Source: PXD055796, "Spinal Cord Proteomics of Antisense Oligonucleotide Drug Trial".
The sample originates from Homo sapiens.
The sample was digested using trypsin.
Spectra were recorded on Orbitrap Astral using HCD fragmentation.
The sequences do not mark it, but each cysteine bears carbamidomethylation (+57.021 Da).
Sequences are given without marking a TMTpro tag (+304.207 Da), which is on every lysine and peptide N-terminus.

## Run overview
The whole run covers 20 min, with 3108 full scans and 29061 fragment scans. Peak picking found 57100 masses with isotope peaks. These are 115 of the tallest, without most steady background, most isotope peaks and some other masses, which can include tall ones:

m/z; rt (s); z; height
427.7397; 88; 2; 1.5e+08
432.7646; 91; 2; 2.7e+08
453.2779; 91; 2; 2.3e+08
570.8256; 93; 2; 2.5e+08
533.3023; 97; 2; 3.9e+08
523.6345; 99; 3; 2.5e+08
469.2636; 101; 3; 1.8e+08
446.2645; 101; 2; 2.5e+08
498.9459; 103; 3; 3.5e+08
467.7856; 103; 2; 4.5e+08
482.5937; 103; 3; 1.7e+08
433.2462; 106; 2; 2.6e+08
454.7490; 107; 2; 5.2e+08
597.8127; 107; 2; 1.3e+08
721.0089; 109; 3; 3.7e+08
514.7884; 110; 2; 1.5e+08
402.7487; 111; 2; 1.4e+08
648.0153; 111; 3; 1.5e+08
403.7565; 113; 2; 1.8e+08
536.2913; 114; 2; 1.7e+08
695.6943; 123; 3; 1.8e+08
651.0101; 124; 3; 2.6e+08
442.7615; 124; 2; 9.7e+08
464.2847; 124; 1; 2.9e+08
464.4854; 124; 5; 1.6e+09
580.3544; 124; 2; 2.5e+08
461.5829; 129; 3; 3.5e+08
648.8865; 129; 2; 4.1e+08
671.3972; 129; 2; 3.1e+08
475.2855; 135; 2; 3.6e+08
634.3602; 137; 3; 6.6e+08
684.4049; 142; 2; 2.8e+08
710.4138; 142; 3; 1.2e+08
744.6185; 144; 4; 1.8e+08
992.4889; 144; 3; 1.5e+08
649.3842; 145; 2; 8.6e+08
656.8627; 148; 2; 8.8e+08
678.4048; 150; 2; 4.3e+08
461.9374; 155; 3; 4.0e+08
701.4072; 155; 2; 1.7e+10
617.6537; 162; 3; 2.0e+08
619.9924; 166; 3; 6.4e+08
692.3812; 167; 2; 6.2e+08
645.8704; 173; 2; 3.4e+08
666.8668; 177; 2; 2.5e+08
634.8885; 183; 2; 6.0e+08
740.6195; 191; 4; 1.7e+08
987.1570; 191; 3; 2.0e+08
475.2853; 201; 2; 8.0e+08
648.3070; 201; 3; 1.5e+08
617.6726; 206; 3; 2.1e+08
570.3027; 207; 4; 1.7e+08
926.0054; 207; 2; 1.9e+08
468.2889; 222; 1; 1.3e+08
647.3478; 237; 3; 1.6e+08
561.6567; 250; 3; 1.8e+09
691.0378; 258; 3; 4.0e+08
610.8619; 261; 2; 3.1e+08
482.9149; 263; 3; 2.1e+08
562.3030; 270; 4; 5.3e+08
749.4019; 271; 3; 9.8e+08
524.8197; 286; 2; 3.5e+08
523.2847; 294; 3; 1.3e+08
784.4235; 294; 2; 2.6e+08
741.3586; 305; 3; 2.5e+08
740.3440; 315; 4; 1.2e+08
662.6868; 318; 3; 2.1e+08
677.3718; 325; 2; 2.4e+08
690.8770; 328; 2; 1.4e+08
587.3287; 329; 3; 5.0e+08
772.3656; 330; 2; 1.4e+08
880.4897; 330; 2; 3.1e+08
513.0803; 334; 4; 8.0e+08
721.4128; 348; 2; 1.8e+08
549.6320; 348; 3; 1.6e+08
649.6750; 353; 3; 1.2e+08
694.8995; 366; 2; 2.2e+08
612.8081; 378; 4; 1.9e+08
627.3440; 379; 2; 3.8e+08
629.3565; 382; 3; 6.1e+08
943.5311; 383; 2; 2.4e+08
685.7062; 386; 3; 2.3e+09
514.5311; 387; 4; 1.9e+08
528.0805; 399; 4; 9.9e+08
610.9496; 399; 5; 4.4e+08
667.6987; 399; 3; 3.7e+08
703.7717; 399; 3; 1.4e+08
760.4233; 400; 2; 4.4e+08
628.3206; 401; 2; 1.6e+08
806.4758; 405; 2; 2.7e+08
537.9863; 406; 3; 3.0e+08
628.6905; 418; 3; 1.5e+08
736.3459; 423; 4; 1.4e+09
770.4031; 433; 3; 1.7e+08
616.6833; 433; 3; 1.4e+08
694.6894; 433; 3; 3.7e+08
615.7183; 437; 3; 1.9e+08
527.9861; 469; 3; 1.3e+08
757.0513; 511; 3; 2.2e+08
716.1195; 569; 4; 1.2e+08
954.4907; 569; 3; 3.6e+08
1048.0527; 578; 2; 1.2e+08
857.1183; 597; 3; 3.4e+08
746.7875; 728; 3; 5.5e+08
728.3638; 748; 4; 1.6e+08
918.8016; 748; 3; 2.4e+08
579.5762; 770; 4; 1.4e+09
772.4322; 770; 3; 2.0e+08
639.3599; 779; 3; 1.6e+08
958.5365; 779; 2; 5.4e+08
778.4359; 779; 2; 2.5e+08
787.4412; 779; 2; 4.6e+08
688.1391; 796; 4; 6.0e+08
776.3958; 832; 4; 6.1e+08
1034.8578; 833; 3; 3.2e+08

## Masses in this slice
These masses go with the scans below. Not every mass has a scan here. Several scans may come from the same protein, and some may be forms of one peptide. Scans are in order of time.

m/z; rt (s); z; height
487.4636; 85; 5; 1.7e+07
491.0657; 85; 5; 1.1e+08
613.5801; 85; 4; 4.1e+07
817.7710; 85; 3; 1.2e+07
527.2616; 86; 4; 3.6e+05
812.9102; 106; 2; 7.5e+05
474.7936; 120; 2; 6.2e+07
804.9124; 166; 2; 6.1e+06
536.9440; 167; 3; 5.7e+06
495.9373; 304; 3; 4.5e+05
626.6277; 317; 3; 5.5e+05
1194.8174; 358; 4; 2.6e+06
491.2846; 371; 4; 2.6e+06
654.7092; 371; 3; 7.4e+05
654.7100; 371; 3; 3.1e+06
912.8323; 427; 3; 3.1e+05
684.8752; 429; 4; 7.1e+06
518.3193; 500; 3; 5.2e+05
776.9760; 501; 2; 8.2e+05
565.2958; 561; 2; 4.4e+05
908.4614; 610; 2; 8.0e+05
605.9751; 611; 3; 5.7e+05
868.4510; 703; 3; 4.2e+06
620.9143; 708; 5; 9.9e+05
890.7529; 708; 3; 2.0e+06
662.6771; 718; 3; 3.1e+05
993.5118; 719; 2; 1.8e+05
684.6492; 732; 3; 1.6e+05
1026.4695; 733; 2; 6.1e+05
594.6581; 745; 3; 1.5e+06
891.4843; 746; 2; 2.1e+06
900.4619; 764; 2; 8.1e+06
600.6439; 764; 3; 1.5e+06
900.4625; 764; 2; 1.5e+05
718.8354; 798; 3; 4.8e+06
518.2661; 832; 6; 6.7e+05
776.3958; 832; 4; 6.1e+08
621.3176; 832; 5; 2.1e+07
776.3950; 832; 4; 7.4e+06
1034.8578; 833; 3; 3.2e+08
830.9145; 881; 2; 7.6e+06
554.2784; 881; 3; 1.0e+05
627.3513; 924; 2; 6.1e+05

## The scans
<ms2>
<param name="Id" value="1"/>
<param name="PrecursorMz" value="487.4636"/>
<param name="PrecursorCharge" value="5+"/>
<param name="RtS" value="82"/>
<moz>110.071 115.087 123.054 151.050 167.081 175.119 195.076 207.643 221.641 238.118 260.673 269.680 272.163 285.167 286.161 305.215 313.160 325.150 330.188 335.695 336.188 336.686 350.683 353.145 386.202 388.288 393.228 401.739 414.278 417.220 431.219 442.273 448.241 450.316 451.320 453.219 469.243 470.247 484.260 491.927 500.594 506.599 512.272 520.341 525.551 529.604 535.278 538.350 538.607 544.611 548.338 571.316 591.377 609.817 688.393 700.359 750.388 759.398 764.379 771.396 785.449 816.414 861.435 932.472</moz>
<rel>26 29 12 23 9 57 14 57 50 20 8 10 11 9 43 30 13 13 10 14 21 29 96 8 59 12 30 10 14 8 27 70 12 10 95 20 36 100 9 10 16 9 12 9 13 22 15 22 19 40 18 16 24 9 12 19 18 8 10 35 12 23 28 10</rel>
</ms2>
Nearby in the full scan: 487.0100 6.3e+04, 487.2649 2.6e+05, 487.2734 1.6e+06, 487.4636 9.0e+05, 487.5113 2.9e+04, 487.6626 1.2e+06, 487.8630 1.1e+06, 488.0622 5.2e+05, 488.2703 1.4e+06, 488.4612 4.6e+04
Peptide matches: none found

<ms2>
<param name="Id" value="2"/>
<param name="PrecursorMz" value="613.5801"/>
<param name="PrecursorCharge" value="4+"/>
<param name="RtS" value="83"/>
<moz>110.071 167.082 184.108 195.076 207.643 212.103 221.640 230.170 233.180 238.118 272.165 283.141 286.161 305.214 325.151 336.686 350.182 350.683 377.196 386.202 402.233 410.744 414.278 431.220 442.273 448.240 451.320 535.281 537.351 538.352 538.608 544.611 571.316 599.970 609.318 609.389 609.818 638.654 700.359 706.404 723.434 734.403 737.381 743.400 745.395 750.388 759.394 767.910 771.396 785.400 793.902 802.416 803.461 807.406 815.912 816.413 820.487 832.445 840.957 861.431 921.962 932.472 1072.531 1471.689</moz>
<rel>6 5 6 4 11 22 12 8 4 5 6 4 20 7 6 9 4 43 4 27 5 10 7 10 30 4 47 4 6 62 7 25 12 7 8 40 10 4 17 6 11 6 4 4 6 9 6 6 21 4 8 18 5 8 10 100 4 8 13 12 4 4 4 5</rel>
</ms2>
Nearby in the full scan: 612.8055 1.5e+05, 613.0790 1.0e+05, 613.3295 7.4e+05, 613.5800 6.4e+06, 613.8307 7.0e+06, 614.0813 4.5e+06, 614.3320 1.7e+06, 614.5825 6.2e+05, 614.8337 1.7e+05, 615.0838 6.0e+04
Peptide matches:
1. HEEAPGHRPTTNPNASK (confidence 99%)
Protein: Cysteine and glycine-rich protein 1 (CSRP1, P21291)
Peak identities:
110.071,immonium H
184.108,internal NP-CO
212.103,internal NP
221.640,b1^2
283.141,internal PNA
286.161,b2^2
305.214,cleaved tag
350.683,b3^2
377.196,b4-H2O^2
386.202,b4^2
402.233,y5-NH3^2
410.744,y5^2
414.278,a1
442.273,b1
448.240,internal PGHR
451.320,y1
538.352,y2
544.611,b12^3
571.316,b2
609.318,p-NH3^4
609.389,y3
609.818,b8^2
638.654,b15^3
700.359,b3
706.404,y4-NH3
723.434,y4
743.400,a4
750.388,b11-H2O^2
759.394,b11^2
771.396,b4
803.461,y5-NH3
807.406,b12-H2O^2
816.413,b12^2
820.487,y5
832.445,y13-NH3^2
840.957,y13^2
921.962,b14^2

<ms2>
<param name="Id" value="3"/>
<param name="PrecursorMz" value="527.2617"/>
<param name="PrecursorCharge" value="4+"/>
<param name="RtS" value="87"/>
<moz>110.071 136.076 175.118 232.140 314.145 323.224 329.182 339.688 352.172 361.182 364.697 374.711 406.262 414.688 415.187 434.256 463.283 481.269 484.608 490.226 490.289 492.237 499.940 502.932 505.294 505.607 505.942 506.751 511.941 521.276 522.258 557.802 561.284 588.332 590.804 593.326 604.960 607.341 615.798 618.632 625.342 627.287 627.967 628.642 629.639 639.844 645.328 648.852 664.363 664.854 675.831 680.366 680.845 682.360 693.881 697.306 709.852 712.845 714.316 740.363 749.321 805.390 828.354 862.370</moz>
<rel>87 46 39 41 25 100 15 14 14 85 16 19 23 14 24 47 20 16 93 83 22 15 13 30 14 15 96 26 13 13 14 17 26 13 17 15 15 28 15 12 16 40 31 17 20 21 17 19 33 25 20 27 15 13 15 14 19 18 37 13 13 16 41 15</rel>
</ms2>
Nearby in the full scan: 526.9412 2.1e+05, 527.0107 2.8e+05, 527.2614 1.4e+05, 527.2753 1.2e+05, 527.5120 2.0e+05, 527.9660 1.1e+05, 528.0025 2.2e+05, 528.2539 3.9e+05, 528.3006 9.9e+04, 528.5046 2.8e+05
Peptide matches: none found

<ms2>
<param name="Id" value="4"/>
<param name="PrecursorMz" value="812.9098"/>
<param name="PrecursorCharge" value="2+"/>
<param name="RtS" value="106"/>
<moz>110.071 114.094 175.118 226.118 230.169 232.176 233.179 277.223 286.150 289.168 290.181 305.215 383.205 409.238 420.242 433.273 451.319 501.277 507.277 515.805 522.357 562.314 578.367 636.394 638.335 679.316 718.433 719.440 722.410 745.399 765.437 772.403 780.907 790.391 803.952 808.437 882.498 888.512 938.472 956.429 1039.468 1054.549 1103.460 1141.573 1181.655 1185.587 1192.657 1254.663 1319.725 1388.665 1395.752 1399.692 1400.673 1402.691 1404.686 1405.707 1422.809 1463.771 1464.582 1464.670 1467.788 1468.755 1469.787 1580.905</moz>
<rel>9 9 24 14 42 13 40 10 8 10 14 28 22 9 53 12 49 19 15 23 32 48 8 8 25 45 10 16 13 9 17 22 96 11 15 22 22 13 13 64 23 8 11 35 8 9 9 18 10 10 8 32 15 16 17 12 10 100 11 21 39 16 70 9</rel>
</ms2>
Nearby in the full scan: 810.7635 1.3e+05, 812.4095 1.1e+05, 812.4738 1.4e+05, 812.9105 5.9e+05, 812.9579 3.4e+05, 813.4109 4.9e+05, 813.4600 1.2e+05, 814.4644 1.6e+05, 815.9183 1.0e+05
Peptide matches:
1. DSGDYNM[Oxidation]AK (confidence 99%)
Protein: Alpha-endosulfine (ENSA, O43768) (or a close relative)
Peak identities:
305.215,cleaved tag
420.242,b1
451.319,y1
507.277,b2
522.357,y2
679.316,b4
719.440,y4-CH4SO
780.907,p-CH4SO^2
882.498,y5-CH4SO
956.429,b6
1039.468,b7-CH4SO
1054.549,y7-CH4SO
1103.460,b7

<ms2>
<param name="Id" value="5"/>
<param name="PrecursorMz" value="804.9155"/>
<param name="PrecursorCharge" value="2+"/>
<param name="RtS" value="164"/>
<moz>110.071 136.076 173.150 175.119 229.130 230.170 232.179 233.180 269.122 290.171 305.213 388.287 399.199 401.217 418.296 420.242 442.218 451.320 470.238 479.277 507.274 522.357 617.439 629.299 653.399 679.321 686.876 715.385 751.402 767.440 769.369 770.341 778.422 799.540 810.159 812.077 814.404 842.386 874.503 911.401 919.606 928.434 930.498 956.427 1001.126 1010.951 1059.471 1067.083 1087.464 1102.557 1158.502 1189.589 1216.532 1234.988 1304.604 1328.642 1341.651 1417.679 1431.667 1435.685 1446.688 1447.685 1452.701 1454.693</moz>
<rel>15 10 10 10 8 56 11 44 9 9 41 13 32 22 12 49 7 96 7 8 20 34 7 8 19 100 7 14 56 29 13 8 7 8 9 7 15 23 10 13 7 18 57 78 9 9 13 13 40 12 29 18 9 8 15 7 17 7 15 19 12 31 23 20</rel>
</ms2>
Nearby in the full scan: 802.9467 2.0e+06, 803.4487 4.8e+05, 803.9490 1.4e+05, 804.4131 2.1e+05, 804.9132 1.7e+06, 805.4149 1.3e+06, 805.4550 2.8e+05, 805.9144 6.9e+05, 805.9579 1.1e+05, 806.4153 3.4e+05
Compared with scan 4, the neutral mass is about 15.99 Da lighter. Recurring here: scan 4's b1, b2, b4, b6, y1 and y2. Shifted by that mass: that scan's b7 to 1087.464.
Peptide matches:
1. DSGDYNMAK (confidence 99%)
Protein: Alpha-endosulfine (ENSA, O43768) (or a close relative)
Peak identities:
136.076,immonium Y
305.213,cleaved tag
420.242,b1
451.320,y1
479.277,a2
507.274,b2
522.357,y2
653.399,y3
679.321,b4
767.440,y4
842.386,b5
928.434,a6
930.498,y5
956.427,b6
1059.471,a7
1087.464,b7
1102.557,y7
1158.502,b8
1189.589,y8

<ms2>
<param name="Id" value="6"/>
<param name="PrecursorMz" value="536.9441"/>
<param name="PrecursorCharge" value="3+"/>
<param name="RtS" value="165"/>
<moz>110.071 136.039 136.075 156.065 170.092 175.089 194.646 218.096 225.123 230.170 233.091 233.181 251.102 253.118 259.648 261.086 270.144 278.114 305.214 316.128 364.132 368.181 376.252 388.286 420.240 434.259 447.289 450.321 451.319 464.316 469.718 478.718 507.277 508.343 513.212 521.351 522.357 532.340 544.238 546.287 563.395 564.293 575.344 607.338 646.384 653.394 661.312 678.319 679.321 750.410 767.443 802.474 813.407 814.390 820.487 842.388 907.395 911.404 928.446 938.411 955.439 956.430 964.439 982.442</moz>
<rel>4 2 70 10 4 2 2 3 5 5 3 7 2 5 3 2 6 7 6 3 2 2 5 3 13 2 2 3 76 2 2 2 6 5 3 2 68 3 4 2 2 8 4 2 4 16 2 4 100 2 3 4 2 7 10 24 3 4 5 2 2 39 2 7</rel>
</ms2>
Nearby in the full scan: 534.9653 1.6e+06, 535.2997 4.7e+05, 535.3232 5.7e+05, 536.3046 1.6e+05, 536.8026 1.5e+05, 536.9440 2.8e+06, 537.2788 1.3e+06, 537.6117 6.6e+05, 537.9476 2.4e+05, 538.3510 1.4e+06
The same neutral mass as scan 5, at another charge and at about the same time. Shared peaks include that scan's b2, b4, b5, b6, y1, y2, y3 and y4.
Peptide matches:
1. DSGDYNMAK (confidence 99%)
Protein: Alpha-endosulfine (ENSA, O43768) (or a close relative)
Peak identities:
136.075,immonium Y
278.114,internal YN
305.214,cleaved tag
420.240,b1
451.319,y1
507.277,b2
522.357,y2
546.287,b3-H2O
564.293,b3
653.394,y3
661.312,b4-H2O
679.321,b4
750.410,y4-NH3
767.443,y4
814.390,a5
842.388,b5
938.411,b6-H2O
956.430,b6

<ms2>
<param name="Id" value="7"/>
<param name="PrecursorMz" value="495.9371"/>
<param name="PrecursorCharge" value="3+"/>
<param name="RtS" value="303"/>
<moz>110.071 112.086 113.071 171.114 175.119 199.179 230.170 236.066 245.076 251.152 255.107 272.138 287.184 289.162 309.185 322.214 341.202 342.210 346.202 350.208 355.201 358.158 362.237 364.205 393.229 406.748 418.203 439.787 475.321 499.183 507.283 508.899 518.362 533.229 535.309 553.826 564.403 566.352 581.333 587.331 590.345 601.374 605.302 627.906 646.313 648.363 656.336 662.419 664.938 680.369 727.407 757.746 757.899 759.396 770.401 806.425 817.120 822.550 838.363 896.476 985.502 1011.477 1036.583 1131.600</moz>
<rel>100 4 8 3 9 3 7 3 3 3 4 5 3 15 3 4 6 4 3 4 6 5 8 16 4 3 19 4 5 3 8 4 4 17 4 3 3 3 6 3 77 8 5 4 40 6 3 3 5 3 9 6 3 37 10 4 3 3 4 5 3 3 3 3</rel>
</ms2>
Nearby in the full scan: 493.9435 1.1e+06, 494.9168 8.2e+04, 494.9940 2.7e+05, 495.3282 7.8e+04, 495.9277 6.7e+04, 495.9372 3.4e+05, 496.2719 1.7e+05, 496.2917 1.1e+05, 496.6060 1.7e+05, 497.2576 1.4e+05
Peptide matches:
1. GLDHLLDENR (confidence 99%)
Protein: Cullin-4A (CUL4A, Q13619)
Peak identities:
110.071,immonium H
112.086,immonium R-NH3
175.119,y1
245.076,internal DE
272.138,y2-NH3
289.162,y2
355.201,b4-H2O^2
358.158,internal LDE
362.237,b1
364.205,b4^2
418.203,y3
475.321,b2
533.229,y4
590.345,b3
646.313,y5
656.336,b9^2
727.407,b4
759.396,y6
1011.477,y8

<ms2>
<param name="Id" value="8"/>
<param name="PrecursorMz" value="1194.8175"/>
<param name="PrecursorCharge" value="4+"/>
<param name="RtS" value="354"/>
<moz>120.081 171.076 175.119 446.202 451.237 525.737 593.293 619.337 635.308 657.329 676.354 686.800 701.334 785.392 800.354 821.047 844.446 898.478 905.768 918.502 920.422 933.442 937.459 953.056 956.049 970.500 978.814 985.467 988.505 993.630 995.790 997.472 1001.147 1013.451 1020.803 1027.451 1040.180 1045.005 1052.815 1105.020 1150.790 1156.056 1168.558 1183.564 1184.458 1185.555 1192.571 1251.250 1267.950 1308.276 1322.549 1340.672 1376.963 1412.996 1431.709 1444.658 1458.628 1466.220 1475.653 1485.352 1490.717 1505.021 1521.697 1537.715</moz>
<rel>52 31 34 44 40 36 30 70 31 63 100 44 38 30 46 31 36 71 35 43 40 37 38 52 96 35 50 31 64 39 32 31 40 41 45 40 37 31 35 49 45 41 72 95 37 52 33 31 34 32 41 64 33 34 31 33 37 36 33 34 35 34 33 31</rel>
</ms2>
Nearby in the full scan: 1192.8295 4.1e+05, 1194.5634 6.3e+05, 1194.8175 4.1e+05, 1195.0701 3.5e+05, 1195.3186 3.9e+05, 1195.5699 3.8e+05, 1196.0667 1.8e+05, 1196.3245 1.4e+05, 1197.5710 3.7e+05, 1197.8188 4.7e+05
Peptide matches: no reliable match

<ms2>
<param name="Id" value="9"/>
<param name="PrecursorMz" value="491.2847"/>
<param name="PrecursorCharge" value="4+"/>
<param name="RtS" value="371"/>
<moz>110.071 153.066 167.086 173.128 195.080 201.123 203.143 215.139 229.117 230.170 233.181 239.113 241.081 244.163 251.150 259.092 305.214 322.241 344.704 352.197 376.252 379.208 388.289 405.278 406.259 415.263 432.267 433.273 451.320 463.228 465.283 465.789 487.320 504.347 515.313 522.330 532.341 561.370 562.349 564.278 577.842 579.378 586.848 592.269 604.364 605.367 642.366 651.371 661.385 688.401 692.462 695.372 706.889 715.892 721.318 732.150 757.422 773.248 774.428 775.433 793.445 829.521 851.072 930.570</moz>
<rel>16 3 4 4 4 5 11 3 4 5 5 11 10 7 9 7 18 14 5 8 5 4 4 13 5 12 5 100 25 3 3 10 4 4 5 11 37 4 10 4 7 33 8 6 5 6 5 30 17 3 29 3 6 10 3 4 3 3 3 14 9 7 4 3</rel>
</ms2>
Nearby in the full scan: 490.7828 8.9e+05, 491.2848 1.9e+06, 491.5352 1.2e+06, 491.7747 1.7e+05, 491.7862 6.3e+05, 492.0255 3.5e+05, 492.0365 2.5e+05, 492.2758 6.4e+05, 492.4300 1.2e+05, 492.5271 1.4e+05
Peptide matches:
1. QVEEELTHLQK (confidence 99%)
Protein: Isoform 2 of Tropomyosin alpha-4 chain (TPM4, P67936-2)
Peak identities:
110.071,immonium H
201.123,internal VE-CO
215.139,internal LT
229.117,internal VE
239.113,internal TH
241.081,internal EE-H2O
251.150,internal HL
259.092,internal EE
305.214,cleaved tag
352.197,internal LTH
379.208,internal HLQ
405.278,a1
415.263,y4^2
433.273,b1
451.320,y1
465.283,internal LTHL
465.789,y5^2
504.347,a2
515.313,b2-NH3
522.330,y6^2
532.341,b2
561.370,y2-H2O
562.349,y2-NH3
577.842,y7-H2O^2
579.378,y2
586.848,y7^2
642.366,y8-H2O^2
651.371,y8^2
661.385,b3
692.462,y3
706.889,y9-H2O^2
715.892,y9^2
829.521,y4
930.570,y5

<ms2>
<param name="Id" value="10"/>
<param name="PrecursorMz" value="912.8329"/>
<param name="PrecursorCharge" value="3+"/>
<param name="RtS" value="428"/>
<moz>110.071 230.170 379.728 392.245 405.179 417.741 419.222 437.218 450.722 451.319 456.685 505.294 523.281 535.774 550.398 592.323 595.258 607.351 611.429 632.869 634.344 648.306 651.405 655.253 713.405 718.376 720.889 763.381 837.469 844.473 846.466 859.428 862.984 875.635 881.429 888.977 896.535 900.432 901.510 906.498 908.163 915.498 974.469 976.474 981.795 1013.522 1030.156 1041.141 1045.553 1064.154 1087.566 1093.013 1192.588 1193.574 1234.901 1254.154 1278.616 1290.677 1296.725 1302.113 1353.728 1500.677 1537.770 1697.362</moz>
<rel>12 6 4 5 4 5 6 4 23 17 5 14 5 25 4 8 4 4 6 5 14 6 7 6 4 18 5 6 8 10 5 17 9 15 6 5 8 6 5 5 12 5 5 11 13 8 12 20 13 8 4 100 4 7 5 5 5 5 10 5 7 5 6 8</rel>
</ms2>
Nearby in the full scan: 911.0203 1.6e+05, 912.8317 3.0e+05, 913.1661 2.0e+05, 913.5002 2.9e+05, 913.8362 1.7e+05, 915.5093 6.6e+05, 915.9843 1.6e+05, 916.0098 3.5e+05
Peptide matches:
1. AEEEHLGILGPQLHADVGDK (confidence 99%)
Protein: Ceruloplasmin (CP, P00450)
Peak identities:
110.071,immonium H
450.722,b5^2
451.319,y1
505.294,b2
523.281,y7^2
535.774,b7^2
592.323,b8^2
634.344,b3
720.889,y11^2
763.381,b4
837.469,y5
846.466,b13^2
900.432,b5
1013.522,b6
1045.553,y7
1296.725,b9
1353.728,b10

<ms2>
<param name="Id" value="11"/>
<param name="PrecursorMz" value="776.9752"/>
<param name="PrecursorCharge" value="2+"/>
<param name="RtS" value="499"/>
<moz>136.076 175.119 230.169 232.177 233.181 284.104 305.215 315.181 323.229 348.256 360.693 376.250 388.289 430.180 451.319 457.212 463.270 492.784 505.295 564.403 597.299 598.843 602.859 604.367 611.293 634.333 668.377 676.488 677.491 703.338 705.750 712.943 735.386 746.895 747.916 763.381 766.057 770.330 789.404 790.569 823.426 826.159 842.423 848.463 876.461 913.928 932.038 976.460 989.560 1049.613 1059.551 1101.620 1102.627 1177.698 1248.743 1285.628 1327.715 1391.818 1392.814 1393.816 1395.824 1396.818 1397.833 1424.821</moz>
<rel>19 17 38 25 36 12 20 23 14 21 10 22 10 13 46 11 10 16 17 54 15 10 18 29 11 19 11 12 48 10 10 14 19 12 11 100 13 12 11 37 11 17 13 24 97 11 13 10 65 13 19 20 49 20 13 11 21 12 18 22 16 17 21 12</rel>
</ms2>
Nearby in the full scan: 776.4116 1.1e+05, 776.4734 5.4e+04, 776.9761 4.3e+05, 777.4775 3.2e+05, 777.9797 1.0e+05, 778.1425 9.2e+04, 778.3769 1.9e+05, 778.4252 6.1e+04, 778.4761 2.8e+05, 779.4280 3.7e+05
Peptide matches:
1. AEEELLLK (confidence 99%)
Protein: MAP7 domain-containing protein 2 (MAP7D2, Q96T17)
Peak identities:
305.215,cleaved tag
348.256,a1
376.250,b1
451.319,y1
505.295,b2
564.403,y2
634.333,b3
677.491,y3
735.386,a4
763.381,b4
790.569,y4
848.463,a5
876.461,b5
1102.627,b7
1177.698,y7

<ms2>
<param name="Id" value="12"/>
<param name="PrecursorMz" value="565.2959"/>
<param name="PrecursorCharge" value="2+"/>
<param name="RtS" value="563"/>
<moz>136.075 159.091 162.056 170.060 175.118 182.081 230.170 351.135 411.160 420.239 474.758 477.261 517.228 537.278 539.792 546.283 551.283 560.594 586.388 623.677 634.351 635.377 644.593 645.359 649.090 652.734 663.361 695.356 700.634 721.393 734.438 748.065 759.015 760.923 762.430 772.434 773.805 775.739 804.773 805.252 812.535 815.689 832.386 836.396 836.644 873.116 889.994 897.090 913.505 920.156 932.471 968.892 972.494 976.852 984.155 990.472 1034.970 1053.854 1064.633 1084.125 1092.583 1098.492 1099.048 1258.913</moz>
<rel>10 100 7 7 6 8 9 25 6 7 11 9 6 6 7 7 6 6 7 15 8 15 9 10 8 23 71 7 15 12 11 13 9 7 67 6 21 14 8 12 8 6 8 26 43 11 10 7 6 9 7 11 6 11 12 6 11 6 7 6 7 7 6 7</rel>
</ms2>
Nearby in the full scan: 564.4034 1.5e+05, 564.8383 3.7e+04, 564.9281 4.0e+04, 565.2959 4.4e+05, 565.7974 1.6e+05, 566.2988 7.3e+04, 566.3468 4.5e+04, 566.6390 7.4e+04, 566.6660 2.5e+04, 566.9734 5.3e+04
Peptide matches:
1. GDSVVWY (confidence 90%)
Protein: Ceruloplasmin (CP, P00450)
Peak identities:
136.075,immonium Y
159.091,immonium W
182.081,y1
477.261,b2
546.283,b3-H2O
645.359,b4-H2O
663.361,b4
734.438,a5
762.430,b5

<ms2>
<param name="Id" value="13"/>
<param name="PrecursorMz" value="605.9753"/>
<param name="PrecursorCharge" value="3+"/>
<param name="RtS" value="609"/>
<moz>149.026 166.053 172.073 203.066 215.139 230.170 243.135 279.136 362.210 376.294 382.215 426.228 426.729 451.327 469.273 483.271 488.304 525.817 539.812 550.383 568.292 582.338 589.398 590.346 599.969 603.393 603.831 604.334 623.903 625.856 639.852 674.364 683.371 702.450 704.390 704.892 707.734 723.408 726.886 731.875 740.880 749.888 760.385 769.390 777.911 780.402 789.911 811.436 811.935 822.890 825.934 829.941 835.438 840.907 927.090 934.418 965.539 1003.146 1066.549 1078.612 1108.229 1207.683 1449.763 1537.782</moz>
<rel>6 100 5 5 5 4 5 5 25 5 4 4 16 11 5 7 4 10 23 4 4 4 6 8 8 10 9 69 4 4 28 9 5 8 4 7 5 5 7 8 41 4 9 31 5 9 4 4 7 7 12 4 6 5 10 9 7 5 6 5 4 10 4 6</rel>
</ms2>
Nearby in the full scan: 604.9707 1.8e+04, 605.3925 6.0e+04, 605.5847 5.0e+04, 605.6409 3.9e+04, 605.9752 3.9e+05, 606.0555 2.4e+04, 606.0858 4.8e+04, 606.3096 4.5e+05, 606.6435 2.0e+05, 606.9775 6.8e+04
Peptide matches:
1. RFDEILEASDGIM[Oxidation] (confidence 99%)
Protein: Pyruvate kinase PKM (PKM, P14618)
Peak identities:
166.053,y1
203.066,internal SD
215.139,y2-CH4SO
243.135,internal EI
279.136,y2
362.210,b3^2
426.729,b4^2
483.271,b5^2
539.812,b6^2
599.969,p-H2O^3
604.334,b7^2
639.852,b8^2
674.364,b9-H2O^2
683.371,b9^2
723.408,b3
731.875,b10-H2O^2
740.880,b10^2
760.385,b11-H2O^2
769.390,b11^2
825.934,b12^2
965.539,b5
1078.612,b6
1537.782,b11

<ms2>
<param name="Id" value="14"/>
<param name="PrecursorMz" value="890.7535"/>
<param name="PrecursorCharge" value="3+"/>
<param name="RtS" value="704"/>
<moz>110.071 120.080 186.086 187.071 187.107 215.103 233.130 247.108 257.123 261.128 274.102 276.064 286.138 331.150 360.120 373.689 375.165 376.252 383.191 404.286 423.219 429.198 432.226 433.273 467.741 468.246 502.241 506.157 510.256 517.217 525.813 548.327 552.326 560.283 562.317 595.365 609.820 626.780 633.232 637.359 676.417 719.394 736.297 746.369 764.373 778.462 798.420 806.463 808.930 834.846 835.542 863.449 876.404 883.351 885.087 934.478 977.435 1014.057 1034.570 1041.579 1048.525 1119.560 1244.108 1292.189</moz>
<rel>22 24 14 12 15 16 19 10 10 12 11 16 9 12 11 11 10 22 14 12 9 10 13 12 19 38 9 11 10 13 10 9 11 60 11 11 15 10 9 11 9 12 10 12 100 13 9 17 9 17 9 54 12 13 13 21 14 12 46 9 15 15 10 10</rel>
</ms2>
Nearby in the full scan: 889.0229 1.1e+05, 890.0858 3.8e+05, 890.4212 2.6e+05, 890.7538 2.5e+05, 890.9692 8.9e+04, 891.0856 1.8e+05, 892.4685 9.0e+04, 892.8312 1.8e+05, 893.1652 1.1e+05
Peptide matches:
1. AEGSDVANAVLDGADCIMLSGETA (confidence 90%)
Protein: Pyruvate kinase PKM (PKM, P14618)
Peak identities:
257.123,internal ANA
274.102,internal EGS
286.138,internal DVA
376.252,b1
562.317,b3
746.369,b5-H2O
764.373,b5
863.449,b6
885.087,p-NH3^3
934.478,b7
1048.525,b8
1119.560,b9

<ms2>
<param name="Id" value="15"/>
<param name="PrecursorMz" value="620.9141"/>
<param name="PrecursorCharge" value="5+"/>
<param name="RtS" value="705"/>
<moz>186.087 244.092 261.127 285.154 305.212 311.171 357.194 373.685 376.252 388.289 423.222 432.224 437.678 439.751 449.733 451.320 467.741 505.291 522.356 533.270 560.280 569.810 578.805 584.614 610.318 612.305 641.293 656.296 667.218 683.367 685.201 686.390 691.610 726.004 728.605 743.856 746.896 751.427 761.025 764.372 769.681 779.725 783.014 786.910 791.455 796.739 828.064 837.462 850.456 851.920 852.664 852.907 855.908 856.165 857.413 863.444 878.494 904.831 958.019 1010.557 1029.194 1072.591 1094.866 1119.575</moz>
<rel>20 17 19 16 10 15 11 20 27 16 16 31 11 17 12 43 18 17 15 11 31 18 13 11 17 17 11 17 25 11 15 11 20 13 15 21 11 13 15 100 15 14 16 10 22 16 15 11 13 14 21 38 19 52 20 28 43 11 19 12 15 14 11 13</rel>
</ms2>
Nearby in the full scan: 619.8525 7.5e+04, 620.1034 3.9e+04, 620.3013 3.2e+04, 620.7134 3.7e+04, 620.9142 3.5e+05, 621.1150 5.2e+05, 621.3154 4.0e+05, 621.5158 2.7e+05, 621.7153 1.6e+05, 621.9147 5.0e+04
Peptide matches:
1. AEGSDVANAVLDGADCIM[Oxidation]LSGET[Dehydrated]AK (confidence 25%)
2. AEGSDVANAVLDGADCIM[Oxidation]LSGE[Dehydrated]TAK (confidence 10%)
Localization is not certain.
Protein: Pyruvate kinase PKM (PKM, P14618), if the peptide is right
Peak identities (first sequence):
244.092,internal DGA
285.154,internal VAN
305.212,cleaved tag
376.252,b1
439.751,y6^2
451.320,y1
505.291,b2
522.356,y2
569.810,y8^2
764.372,b5
791.455,y5
863.444,b6
878.494,y6
1119.575,b9

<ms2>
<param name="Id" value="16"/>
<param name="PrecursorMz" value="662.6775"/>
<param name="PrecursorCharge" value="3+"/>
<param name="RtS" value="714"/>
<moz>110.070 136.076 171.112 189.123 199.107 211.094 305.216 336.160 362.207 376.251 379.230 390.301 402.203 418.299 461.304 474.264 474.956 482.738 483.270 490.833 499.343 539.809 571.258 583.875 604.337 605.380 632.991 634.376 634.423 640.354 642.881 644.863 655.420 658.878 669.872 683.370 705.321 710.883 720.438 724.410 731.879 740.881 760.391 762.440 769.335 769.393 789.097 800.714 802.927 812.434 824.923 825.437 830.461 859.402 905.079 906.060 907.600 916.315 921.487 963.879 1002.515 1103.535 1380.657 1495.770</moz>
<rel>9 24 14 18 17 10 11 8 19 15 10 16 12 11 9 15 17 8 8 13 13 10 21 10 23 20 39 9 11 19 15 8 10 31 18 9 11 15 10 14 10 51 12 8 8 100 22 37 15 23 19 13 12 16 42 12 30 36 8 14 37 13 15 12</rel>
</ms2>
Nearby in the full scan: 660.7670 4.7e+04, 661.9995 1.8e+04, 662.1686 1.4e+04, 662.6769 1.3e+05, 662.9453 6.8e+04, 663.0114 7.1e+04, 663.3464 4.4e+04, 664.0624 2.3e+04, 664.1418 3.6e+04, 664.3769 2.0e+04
Against scan 13, this peptide measures about 170.11 Da heavier. Recurring here: scan 13's b3^2, b5^2, b6^2, b7^2, b9^2, b10^2 and b11^2. Moved by the same mass: that scan's y1 to 336.160 (y3 here).
Peptide matches:
1. RFDEILEASDGIM[Oxidation]VA (confidence 99%)
Protein: Pyruvate kinase PKM (PKM, P14618)
Peak identities:
171.112,y2-H2O
189.123,y2
305.216,cleaved tag
336.160,y3
362.207,b3^2
474.264,b5-H2O^2
483.270,b5^2
539.809,b6^2
604.337,b7^2
683.370,b9^2
731.879,b10-H2O^2
740.881,b10^2
760.391,b11-H2O^2
769.393,b11^2

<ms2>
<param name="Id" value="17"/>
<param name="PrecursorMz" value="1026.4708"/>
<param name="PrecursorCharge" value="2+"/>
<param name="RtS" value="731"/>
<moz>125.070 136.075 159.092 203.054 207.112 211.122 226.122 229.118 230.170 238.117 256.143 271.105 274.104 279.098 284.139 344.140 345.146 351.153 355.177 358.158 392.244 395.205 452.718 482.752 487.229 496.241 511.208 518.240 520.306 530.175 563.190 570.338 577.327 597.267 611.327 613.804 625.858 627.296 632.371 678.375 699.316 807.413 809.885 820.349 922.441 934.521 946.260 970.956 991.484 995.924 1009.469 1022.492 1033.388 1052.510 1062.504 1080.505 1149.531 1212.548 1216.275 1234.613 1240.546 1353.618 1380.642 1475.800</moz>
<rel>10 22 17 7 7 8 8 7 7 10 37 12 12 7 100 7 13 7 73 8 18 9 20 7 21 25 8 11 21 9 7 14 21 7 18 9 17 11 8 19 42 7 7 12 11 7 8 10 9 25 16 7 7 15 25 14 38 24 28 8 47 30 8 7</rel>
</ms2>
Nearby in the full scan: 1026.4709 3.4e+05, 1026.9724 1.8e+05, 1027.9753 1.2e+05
Peptide matches:
1. SGAGTEDSACIPWAYY (confidence 99%)
Protein: Ceruloplasmin (CP, P00450)
Peak identities:
136.075,immonium Y
159.092,immonium W
274.104,internal DSA
345.146,y2
355.177,internal PWA
392.244,b1
518.240,internal PWAY
520.306,b3
577.327,b4
678.375,b5
699.316,y5
807.413,b6
922.441,b7
991.484,b8-H2O
1009.469,b8
1052.510,a9
1062.504,b9-H2O
1080.505,b9
1212.548,a10
1240.546,b10
1353.618,b11

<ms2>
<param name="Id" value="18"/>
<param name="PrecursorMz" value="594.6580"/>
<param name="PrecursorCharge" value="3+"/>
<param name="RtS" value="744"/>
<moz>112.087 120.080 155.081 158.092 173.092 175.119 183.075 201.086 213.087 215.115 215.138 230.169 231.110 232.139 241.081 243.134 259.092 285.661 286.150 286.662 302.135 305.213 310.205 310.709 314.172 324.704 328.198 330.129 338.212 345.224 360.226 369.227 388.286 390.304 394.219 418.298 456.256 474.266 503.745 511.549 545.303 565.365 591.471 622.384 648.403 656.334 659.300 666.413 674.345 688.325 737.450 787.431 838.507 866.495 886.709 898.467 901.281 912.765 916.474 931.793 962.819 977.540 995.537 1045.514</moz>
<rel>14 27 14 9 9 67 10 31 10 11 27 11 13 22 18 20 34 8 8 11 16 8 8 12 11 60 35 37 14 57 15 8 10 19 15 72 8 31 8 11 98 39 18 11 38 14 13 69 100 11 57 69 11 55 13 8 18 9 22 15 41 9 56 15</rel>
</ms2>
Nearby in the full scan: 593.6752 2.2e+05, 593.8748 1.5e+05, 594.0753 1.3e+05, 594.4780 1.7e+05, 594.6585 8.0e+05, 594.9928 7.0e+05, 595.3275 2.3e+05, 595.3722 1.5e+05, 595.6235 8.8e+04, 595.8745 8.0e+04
Peptide matches:
1. IFTAEELEAEIGR (confidence 99%)
Protein: Heat shock 70 kDa protein 13 (HSPA13, P48723)
Peak identities:
112.087,immonium R-NH3
120.080,immonium F
155.081,internal TA-H2O
158.092,y1-NH3
173.092,internal TA
175.119,y1
183.075,internal AE-H2O
201.086,internal AE
215.115,y2-NH3
215.138,internal EL-CO
232.139,y2
241.081,internal EE-H2O
243.134,internal EL
259.092,internal EE
302.135,internal TAE
305.213,cleaved tag
314.172,internal LEA
328.198,y3-NH3
330.129,internal AEE
345.224,y3
390.304,a1
394.219,y7^2
418.298,b1
456.256,y4-H2O
474.266,y4
545.303,y5
565.365,b2
648.403,b3-H2O
656.334,y6-H2O
666.413,b3
674.345,y6
737.450,b4
787.431,y7
866.495,b5
898.467,y8-H2O
916.474,y8
995.537,b6
1045.514,y9

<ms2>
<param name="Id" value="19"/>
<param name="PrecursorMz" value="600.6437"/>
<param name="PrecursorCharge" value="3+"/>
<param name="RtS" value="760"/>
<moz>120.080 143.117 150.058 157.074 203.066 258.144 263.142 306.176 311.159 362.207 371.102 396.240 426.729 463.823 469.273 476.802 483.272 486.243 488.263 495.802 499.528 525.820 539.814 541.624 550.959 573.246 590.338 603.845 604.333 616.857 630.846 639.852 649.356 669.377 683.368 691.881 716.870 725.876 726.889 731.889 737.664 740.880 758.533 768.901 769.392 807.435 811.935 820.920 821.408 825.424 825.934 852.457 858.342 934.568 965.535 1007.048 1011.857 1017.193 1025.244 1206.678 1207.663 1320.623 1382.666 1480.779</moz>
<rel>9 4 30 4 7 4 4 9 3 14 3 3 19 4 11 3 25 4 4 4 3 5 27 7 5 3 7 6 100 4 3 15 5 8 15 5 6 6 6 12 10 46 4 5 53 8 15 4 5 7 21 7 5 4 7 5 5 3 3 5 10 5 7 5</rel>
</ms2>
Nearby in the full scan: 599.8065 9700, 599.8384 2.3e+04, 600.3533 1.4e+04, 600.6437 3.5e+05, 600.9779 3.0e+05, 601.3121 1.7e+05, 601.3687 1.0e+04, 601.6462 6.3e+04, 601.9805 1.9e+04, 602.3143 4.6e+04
Compared with scan 13, this peptide measures about 15.99 Da lighter. Recurring here: scan 13's b5^2, b6^2, b7^2, b8^2, b9^2, b10^2, b11^2 and b12^2. Shifted by that mass: that scan's y1 to 150.058, y2 to 263.142.
Peptide matches:
1. RFDEILEASDGIM (confidence 99%)
Protein: Pyruvate kinase PKM (PKM, P14618)
Peak identities:
120.080,immonium F
150.058,y1
203.066,internal SD
263.142,y2
362.207,b3^2
426.729,b4^2
483.272,b5^2
539.814,b6^2
604.333,b7^2
630.846,b8-H2O^2
639.852,b8^2
683.368,b9^2
740.880,b10^2
769.392,b11^2
825.934,b12^2
852.457,b4
965.535,b5
1207.663,b7

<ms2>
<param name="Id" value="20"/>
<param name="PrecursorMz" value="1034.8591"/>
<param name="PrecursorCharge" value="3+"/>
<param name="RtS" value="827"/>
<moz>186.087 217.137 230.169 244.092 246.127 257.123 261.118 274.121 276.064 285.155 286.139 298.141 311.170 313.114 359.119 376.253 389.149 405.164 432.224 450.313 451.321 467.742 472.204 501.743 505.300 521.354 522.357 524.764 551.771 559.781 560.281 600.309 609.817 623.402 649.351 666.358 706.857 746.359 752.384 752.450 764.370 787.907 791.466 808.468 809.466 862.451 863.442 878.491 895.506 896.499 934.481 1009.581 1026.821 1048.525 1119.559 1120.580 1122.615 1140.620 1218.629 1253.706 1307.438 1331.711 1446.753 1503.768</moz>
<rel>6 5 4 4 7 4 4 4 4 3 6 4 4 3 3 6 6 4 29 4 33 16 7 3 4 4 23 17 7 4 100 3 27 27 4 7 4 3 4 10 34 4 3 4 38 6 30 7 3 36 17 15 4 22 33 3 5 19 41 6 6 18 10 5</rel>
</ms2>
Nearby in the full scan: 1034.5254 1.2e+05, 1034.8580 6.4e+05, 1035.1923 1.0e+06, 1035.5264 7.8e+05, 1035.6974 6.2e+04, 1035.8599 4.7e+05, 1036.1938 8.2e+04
Against scan 14, the neutral mass is about 432.32 Da heavier. Recurring here: scan 14's b1, b5, b6, b7, b8 and b9.
Peptide matches:
1. AEGSDVANAVLDGADCIMLSGETAK (confidence 99%)
Protein: Pyruvate kinase PKM (PKM, P14618)
Peak identities:
186.087,internal AN
244.092,internal DGA
246.127,internal CI-CO
257.123,internal ANA
274.121,internal CI
276.064,internal DC
285.155,internal VAN
286.139,internal DVA
359.119,internal DGAD
376.253,b1
389.149,internal DCI
405.164,internal CIM
451.321,y1
505.300,b2
522.357,y2
623.402,y3
649.351,b4
746.359,b5-H2O
752.450,y4
764.370,b5
791.466,y5-H2O
809.466,y5
863.442,b6
878.491,y6-H2O
896.499,y6
934.481,b7
1009.581,y7
1048.525,b8
1119.559,b9
1120.580,y19^2
1122.615,y8-H2O
1140.620,y8
1218.629,b10
1253.706,y9
1331.711,b11
1446.753,b12
1503.768,b13

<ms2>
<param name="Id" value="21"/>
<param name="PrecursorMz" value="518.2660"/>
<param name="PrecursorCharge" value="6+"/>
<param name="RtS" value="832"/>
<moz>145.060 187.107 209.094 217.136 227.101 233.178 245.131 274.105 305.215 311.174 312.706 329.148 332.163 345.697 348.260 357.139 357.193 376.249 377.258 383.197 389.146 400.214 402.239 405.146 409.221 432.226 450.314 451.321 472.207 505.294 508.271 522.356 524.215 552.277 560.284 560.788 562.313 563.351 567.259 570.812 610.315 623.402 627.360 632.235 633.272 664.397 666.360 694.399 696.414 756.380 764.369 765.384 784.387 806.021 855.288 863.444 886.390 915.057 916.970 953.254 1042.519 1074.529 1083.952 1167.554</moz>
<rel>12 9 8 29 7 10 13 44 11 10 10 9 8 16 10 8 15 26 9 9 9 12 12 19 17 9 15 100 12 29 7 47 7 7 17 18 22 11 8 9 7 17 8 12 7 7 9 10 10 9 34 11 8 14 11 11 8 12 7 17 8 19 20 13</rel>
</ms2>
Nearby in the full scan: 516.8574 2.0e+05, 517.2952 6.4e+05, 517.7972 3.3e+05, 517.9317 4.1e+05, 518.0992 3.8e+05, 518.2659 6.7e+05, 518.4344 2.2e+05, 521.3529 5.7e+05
Peptide matches:
1. AEGSDVANAVLDGADCIMLSGETAK isolated at M+2 (confidence 90%)
Protein: Pyruvate kinase PKM (PKM, P14618)
Peak identities:
274.105,internal EGS
305.215,cleaved tag
332.163,internal MLS
348.260,a1
376.249,b1
389.146,internal DCI
451.321,y1
505.294,b2
522.356,y2
562.313,b3
570.812,y8^2
623.402,y3
627.360,y9^2
756.380,y11-NH3^2
764.369,b5
863.444,b6

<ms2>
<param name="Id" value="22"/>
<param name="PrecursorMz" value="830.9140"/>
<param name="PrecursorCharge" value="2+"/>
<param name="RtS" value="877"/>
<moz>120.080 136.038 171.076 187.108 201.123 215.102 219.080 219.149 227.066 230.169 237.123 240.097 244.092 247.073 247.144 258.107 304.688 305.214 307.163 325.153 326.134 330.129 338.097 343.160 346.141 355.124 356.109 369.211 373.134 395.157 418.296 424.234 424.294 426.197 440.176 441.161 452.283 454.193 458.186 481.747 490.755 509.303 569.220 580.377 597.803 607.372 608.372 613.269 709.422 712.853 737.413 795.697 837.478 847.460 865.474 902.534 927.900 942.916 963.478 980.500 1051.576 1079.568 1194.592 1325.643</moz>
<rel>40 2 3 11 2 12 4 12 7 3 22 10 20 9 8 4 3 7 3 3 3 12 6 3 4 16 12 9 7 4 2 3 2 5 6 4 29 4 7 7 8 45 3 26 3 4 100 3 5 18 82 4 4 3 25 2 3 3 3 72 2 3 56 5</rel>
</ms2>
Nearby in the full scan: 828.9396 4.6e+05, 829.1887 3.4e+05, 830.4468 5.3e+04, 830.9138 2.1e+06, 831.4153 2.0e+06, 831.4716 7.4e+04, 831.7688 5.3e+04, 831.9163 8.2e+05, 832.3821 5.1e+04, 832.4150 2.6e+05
Peptide matches:
1. FGVEQDVDMVFA (confidence 99%)
Protein: Pyruvate kinase PKM (PKM, P14618)
Peak identities:
120.080,immonium F
187.108,internal DV-CO
215.102,internal DV
219.080,internal DM-CO
219.149,internal VF-CO
237.123,y2
240.097,internal EQ-H2O
244.092,internal QD
247.073,internal DM
247.144,internal VF
258.107,internal EQ
305.214,cleaved tag
330.129,internal DVD
343.160,internal QDV
346.141,internal VDM
355.124,internal EQD-H2O
373.134,internal EQD
452.283,b1
458.186,internal QDVD
509.303,b2
580.377,a3
608.372,b3
709.422,a4
737.413,b4
837.478,a5
847.460,b5-H2O
865.474,b5
963.478,b6-NH3
980.500,b6
1051.576,a7
1079.568,b7
1194.592,b8
1325.643,b9

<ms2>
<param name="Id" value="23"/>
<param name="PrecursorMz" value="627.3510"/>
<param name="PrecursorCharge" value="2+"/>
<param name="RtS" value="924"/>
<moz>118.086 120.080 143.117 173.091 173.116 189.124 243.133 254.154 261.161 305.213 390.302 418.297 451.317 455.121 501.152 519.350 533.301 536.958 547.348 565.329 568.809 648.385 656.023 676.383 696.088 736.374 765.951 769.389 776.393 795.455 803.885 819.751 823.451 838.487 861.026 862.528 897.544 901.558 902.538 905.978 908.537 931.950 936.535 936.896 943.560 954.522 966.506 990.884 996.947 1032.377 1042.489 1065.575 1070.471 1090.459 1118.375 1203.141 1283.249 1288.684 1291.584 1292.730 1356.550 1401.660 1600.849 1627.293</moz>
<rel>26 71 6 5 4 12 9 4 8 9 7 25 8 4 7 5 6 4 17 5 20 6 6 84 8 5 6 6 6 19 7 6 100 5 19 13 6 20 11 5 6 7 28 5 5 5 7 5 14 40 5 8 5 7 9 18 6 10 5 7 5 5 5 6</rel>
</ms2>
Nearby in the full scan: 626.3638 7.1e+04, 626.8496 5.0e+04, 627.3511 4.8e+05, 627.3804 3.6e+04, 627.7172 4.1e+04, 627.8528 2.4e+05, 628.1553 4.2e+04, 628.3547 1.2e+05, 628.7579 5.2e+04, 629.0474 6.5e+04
Peptide matches:
1. IEEFLEAV (confidence 99%)
Protein: Chloride intracellular channel protein 1 (CLIC1, O00299)
Peak identities:
118.086,y1
120.080,immonium F
189.124,y2
243.133,internal LE
261.161,internal FL
305.213,cleaved tag
390.302,a1
418.297,b1
519.350,a2
547.348,b2
648.385,a3
676.383,b3
795.455,a4
823.451,b4
908.537,a5
936.535,b5
1065.575,b6

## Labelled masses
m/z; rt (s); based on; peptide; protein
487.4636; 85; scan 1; unknown; -
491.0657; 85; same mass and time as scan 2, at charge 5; HEEAPGHRPTTNPNASK; CSRP1
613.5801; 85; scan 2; HEEAPGHRPTTNPNASK; CSRP1
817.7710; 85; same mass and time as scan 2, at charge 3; HEEAPGHRPTTNPNASK; CSRP1
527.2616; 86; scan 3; unknown; -
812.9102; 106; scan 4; DSGDYNM[Oxidation]AK; ENSA (or a close relative)
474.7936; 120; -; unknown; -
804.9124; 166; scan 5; DSGDYNMAK; ENSA (or a close relative)
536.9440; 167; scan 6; DSGDYNMAK; ENSA (or a close relative)
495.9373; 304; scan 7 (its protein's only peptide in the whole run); GLDHLLDENR; CUL4A (rests on one peptide)
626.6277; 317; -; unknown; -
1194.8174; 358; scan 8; unknown; -
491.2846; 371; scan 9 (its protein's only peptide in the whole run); QVEEELTHLQK; TPM4 (rests on one peptide)
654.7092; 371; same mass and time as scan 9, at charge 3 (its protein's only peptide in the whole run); QVEEELTHLQK; TPM4 (rests on one peptide)
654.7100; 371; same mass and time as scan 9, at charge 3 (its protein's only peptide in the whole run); QVEEELTHLQK; TPM4 (rests on one peptide)
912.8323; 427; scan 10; AEEEHLGILGPQLHADVGDK; CP
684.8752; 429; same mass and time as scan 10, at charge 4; AEEEHLGILGPQLHADVGDK; CP
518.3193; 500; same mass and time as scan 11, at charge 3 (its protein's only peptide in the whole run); AEEELLLK; MAP7D2 (rests on one peptide)
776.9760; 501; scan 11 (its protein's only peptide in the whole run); AEEELLLK; MAP7D2 (rests on one peptide)
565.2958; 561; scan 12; GDSVVWY; CP
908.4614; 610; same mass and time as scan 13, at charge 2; RFDEILEASDGIM[Oxidation]; PKM
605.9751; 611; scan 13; RFDEILEASDGIM[Oxidation]; PKM
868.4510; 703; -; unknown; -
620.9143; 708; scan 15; AEGSDVANAVLDGADCIM[Oxidation]LSGET[Dehydrated]AK (only a guess); PKM, if the peptide is right
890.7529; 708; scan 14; AEGSDVANAVLDGADCIMLSGETA; PKM
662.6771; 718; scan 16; RFDEILEASDGIM[Oxidation]VA; PKM
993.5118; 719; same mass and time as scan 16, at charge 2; RFDEILEASDGIM[Oxidation]VA; PKM
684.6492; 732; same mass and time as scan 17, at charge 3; SGAGTEDSACIPWAYY; CP
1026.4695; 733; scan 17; SGAGTEDSACIPWAYY; CP
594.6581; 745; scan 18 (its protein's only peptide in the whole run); IFTAEELEAEIGR; HSPA13 (rests on one peptide)
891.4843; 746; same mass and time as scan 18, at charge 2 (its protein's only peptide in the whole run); IFTAEELEAEIGR; HSPA13 (rests on one peptide)
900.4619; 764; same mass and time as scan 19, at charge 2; RFDEILEASDGIM; PKM
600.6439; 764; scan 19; RFDEILEASDGIM; PKM
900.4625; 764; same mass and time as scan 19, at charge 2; RFDEILEASDGIM; PKM
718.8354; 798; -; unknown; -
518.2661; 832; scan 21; AEGSDVANAVLDGADCIMLSGETAK isolated at M+2; PKM
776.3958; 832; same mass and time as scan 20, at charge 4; AEGSDVANAVLDGADCIMLSGETAK; PKM
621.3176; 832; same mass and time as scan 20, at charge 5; AEGSDVANAVLDGADCIMLSGETAK; PKM
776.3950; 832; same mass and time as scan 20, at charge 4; AEGSDVANAVLDGADCIMLSGETAK; PKM
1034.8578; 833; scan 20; AEGSDVANAVLDGADCIMLSGETAK; PKM
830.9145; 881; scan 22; FGVEQDVDMVFA; PKM
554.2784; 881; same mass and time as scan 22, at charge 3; FGVEQDVDMVFA; PKM
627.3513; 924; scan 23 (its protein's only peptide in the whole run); IEEFLEAV; CLIC1 (rests on one peptide)

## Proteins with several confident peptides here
- Scans 10, 12 and 17: 3 peptides of Ceruloplasmin (CP, P00450). These scans cover residues 639-645, 800-819 and 865-880 of its 1065 residues.
- Scans 13, 14, 16, 19, 20, 21 and 22: 5 peptides of Pyruvate kinase PKM (PKM, P14618). These scans cover residues 231-242, 279-293 and 343-367 of its 531 residues. Scan 15 may belong here too.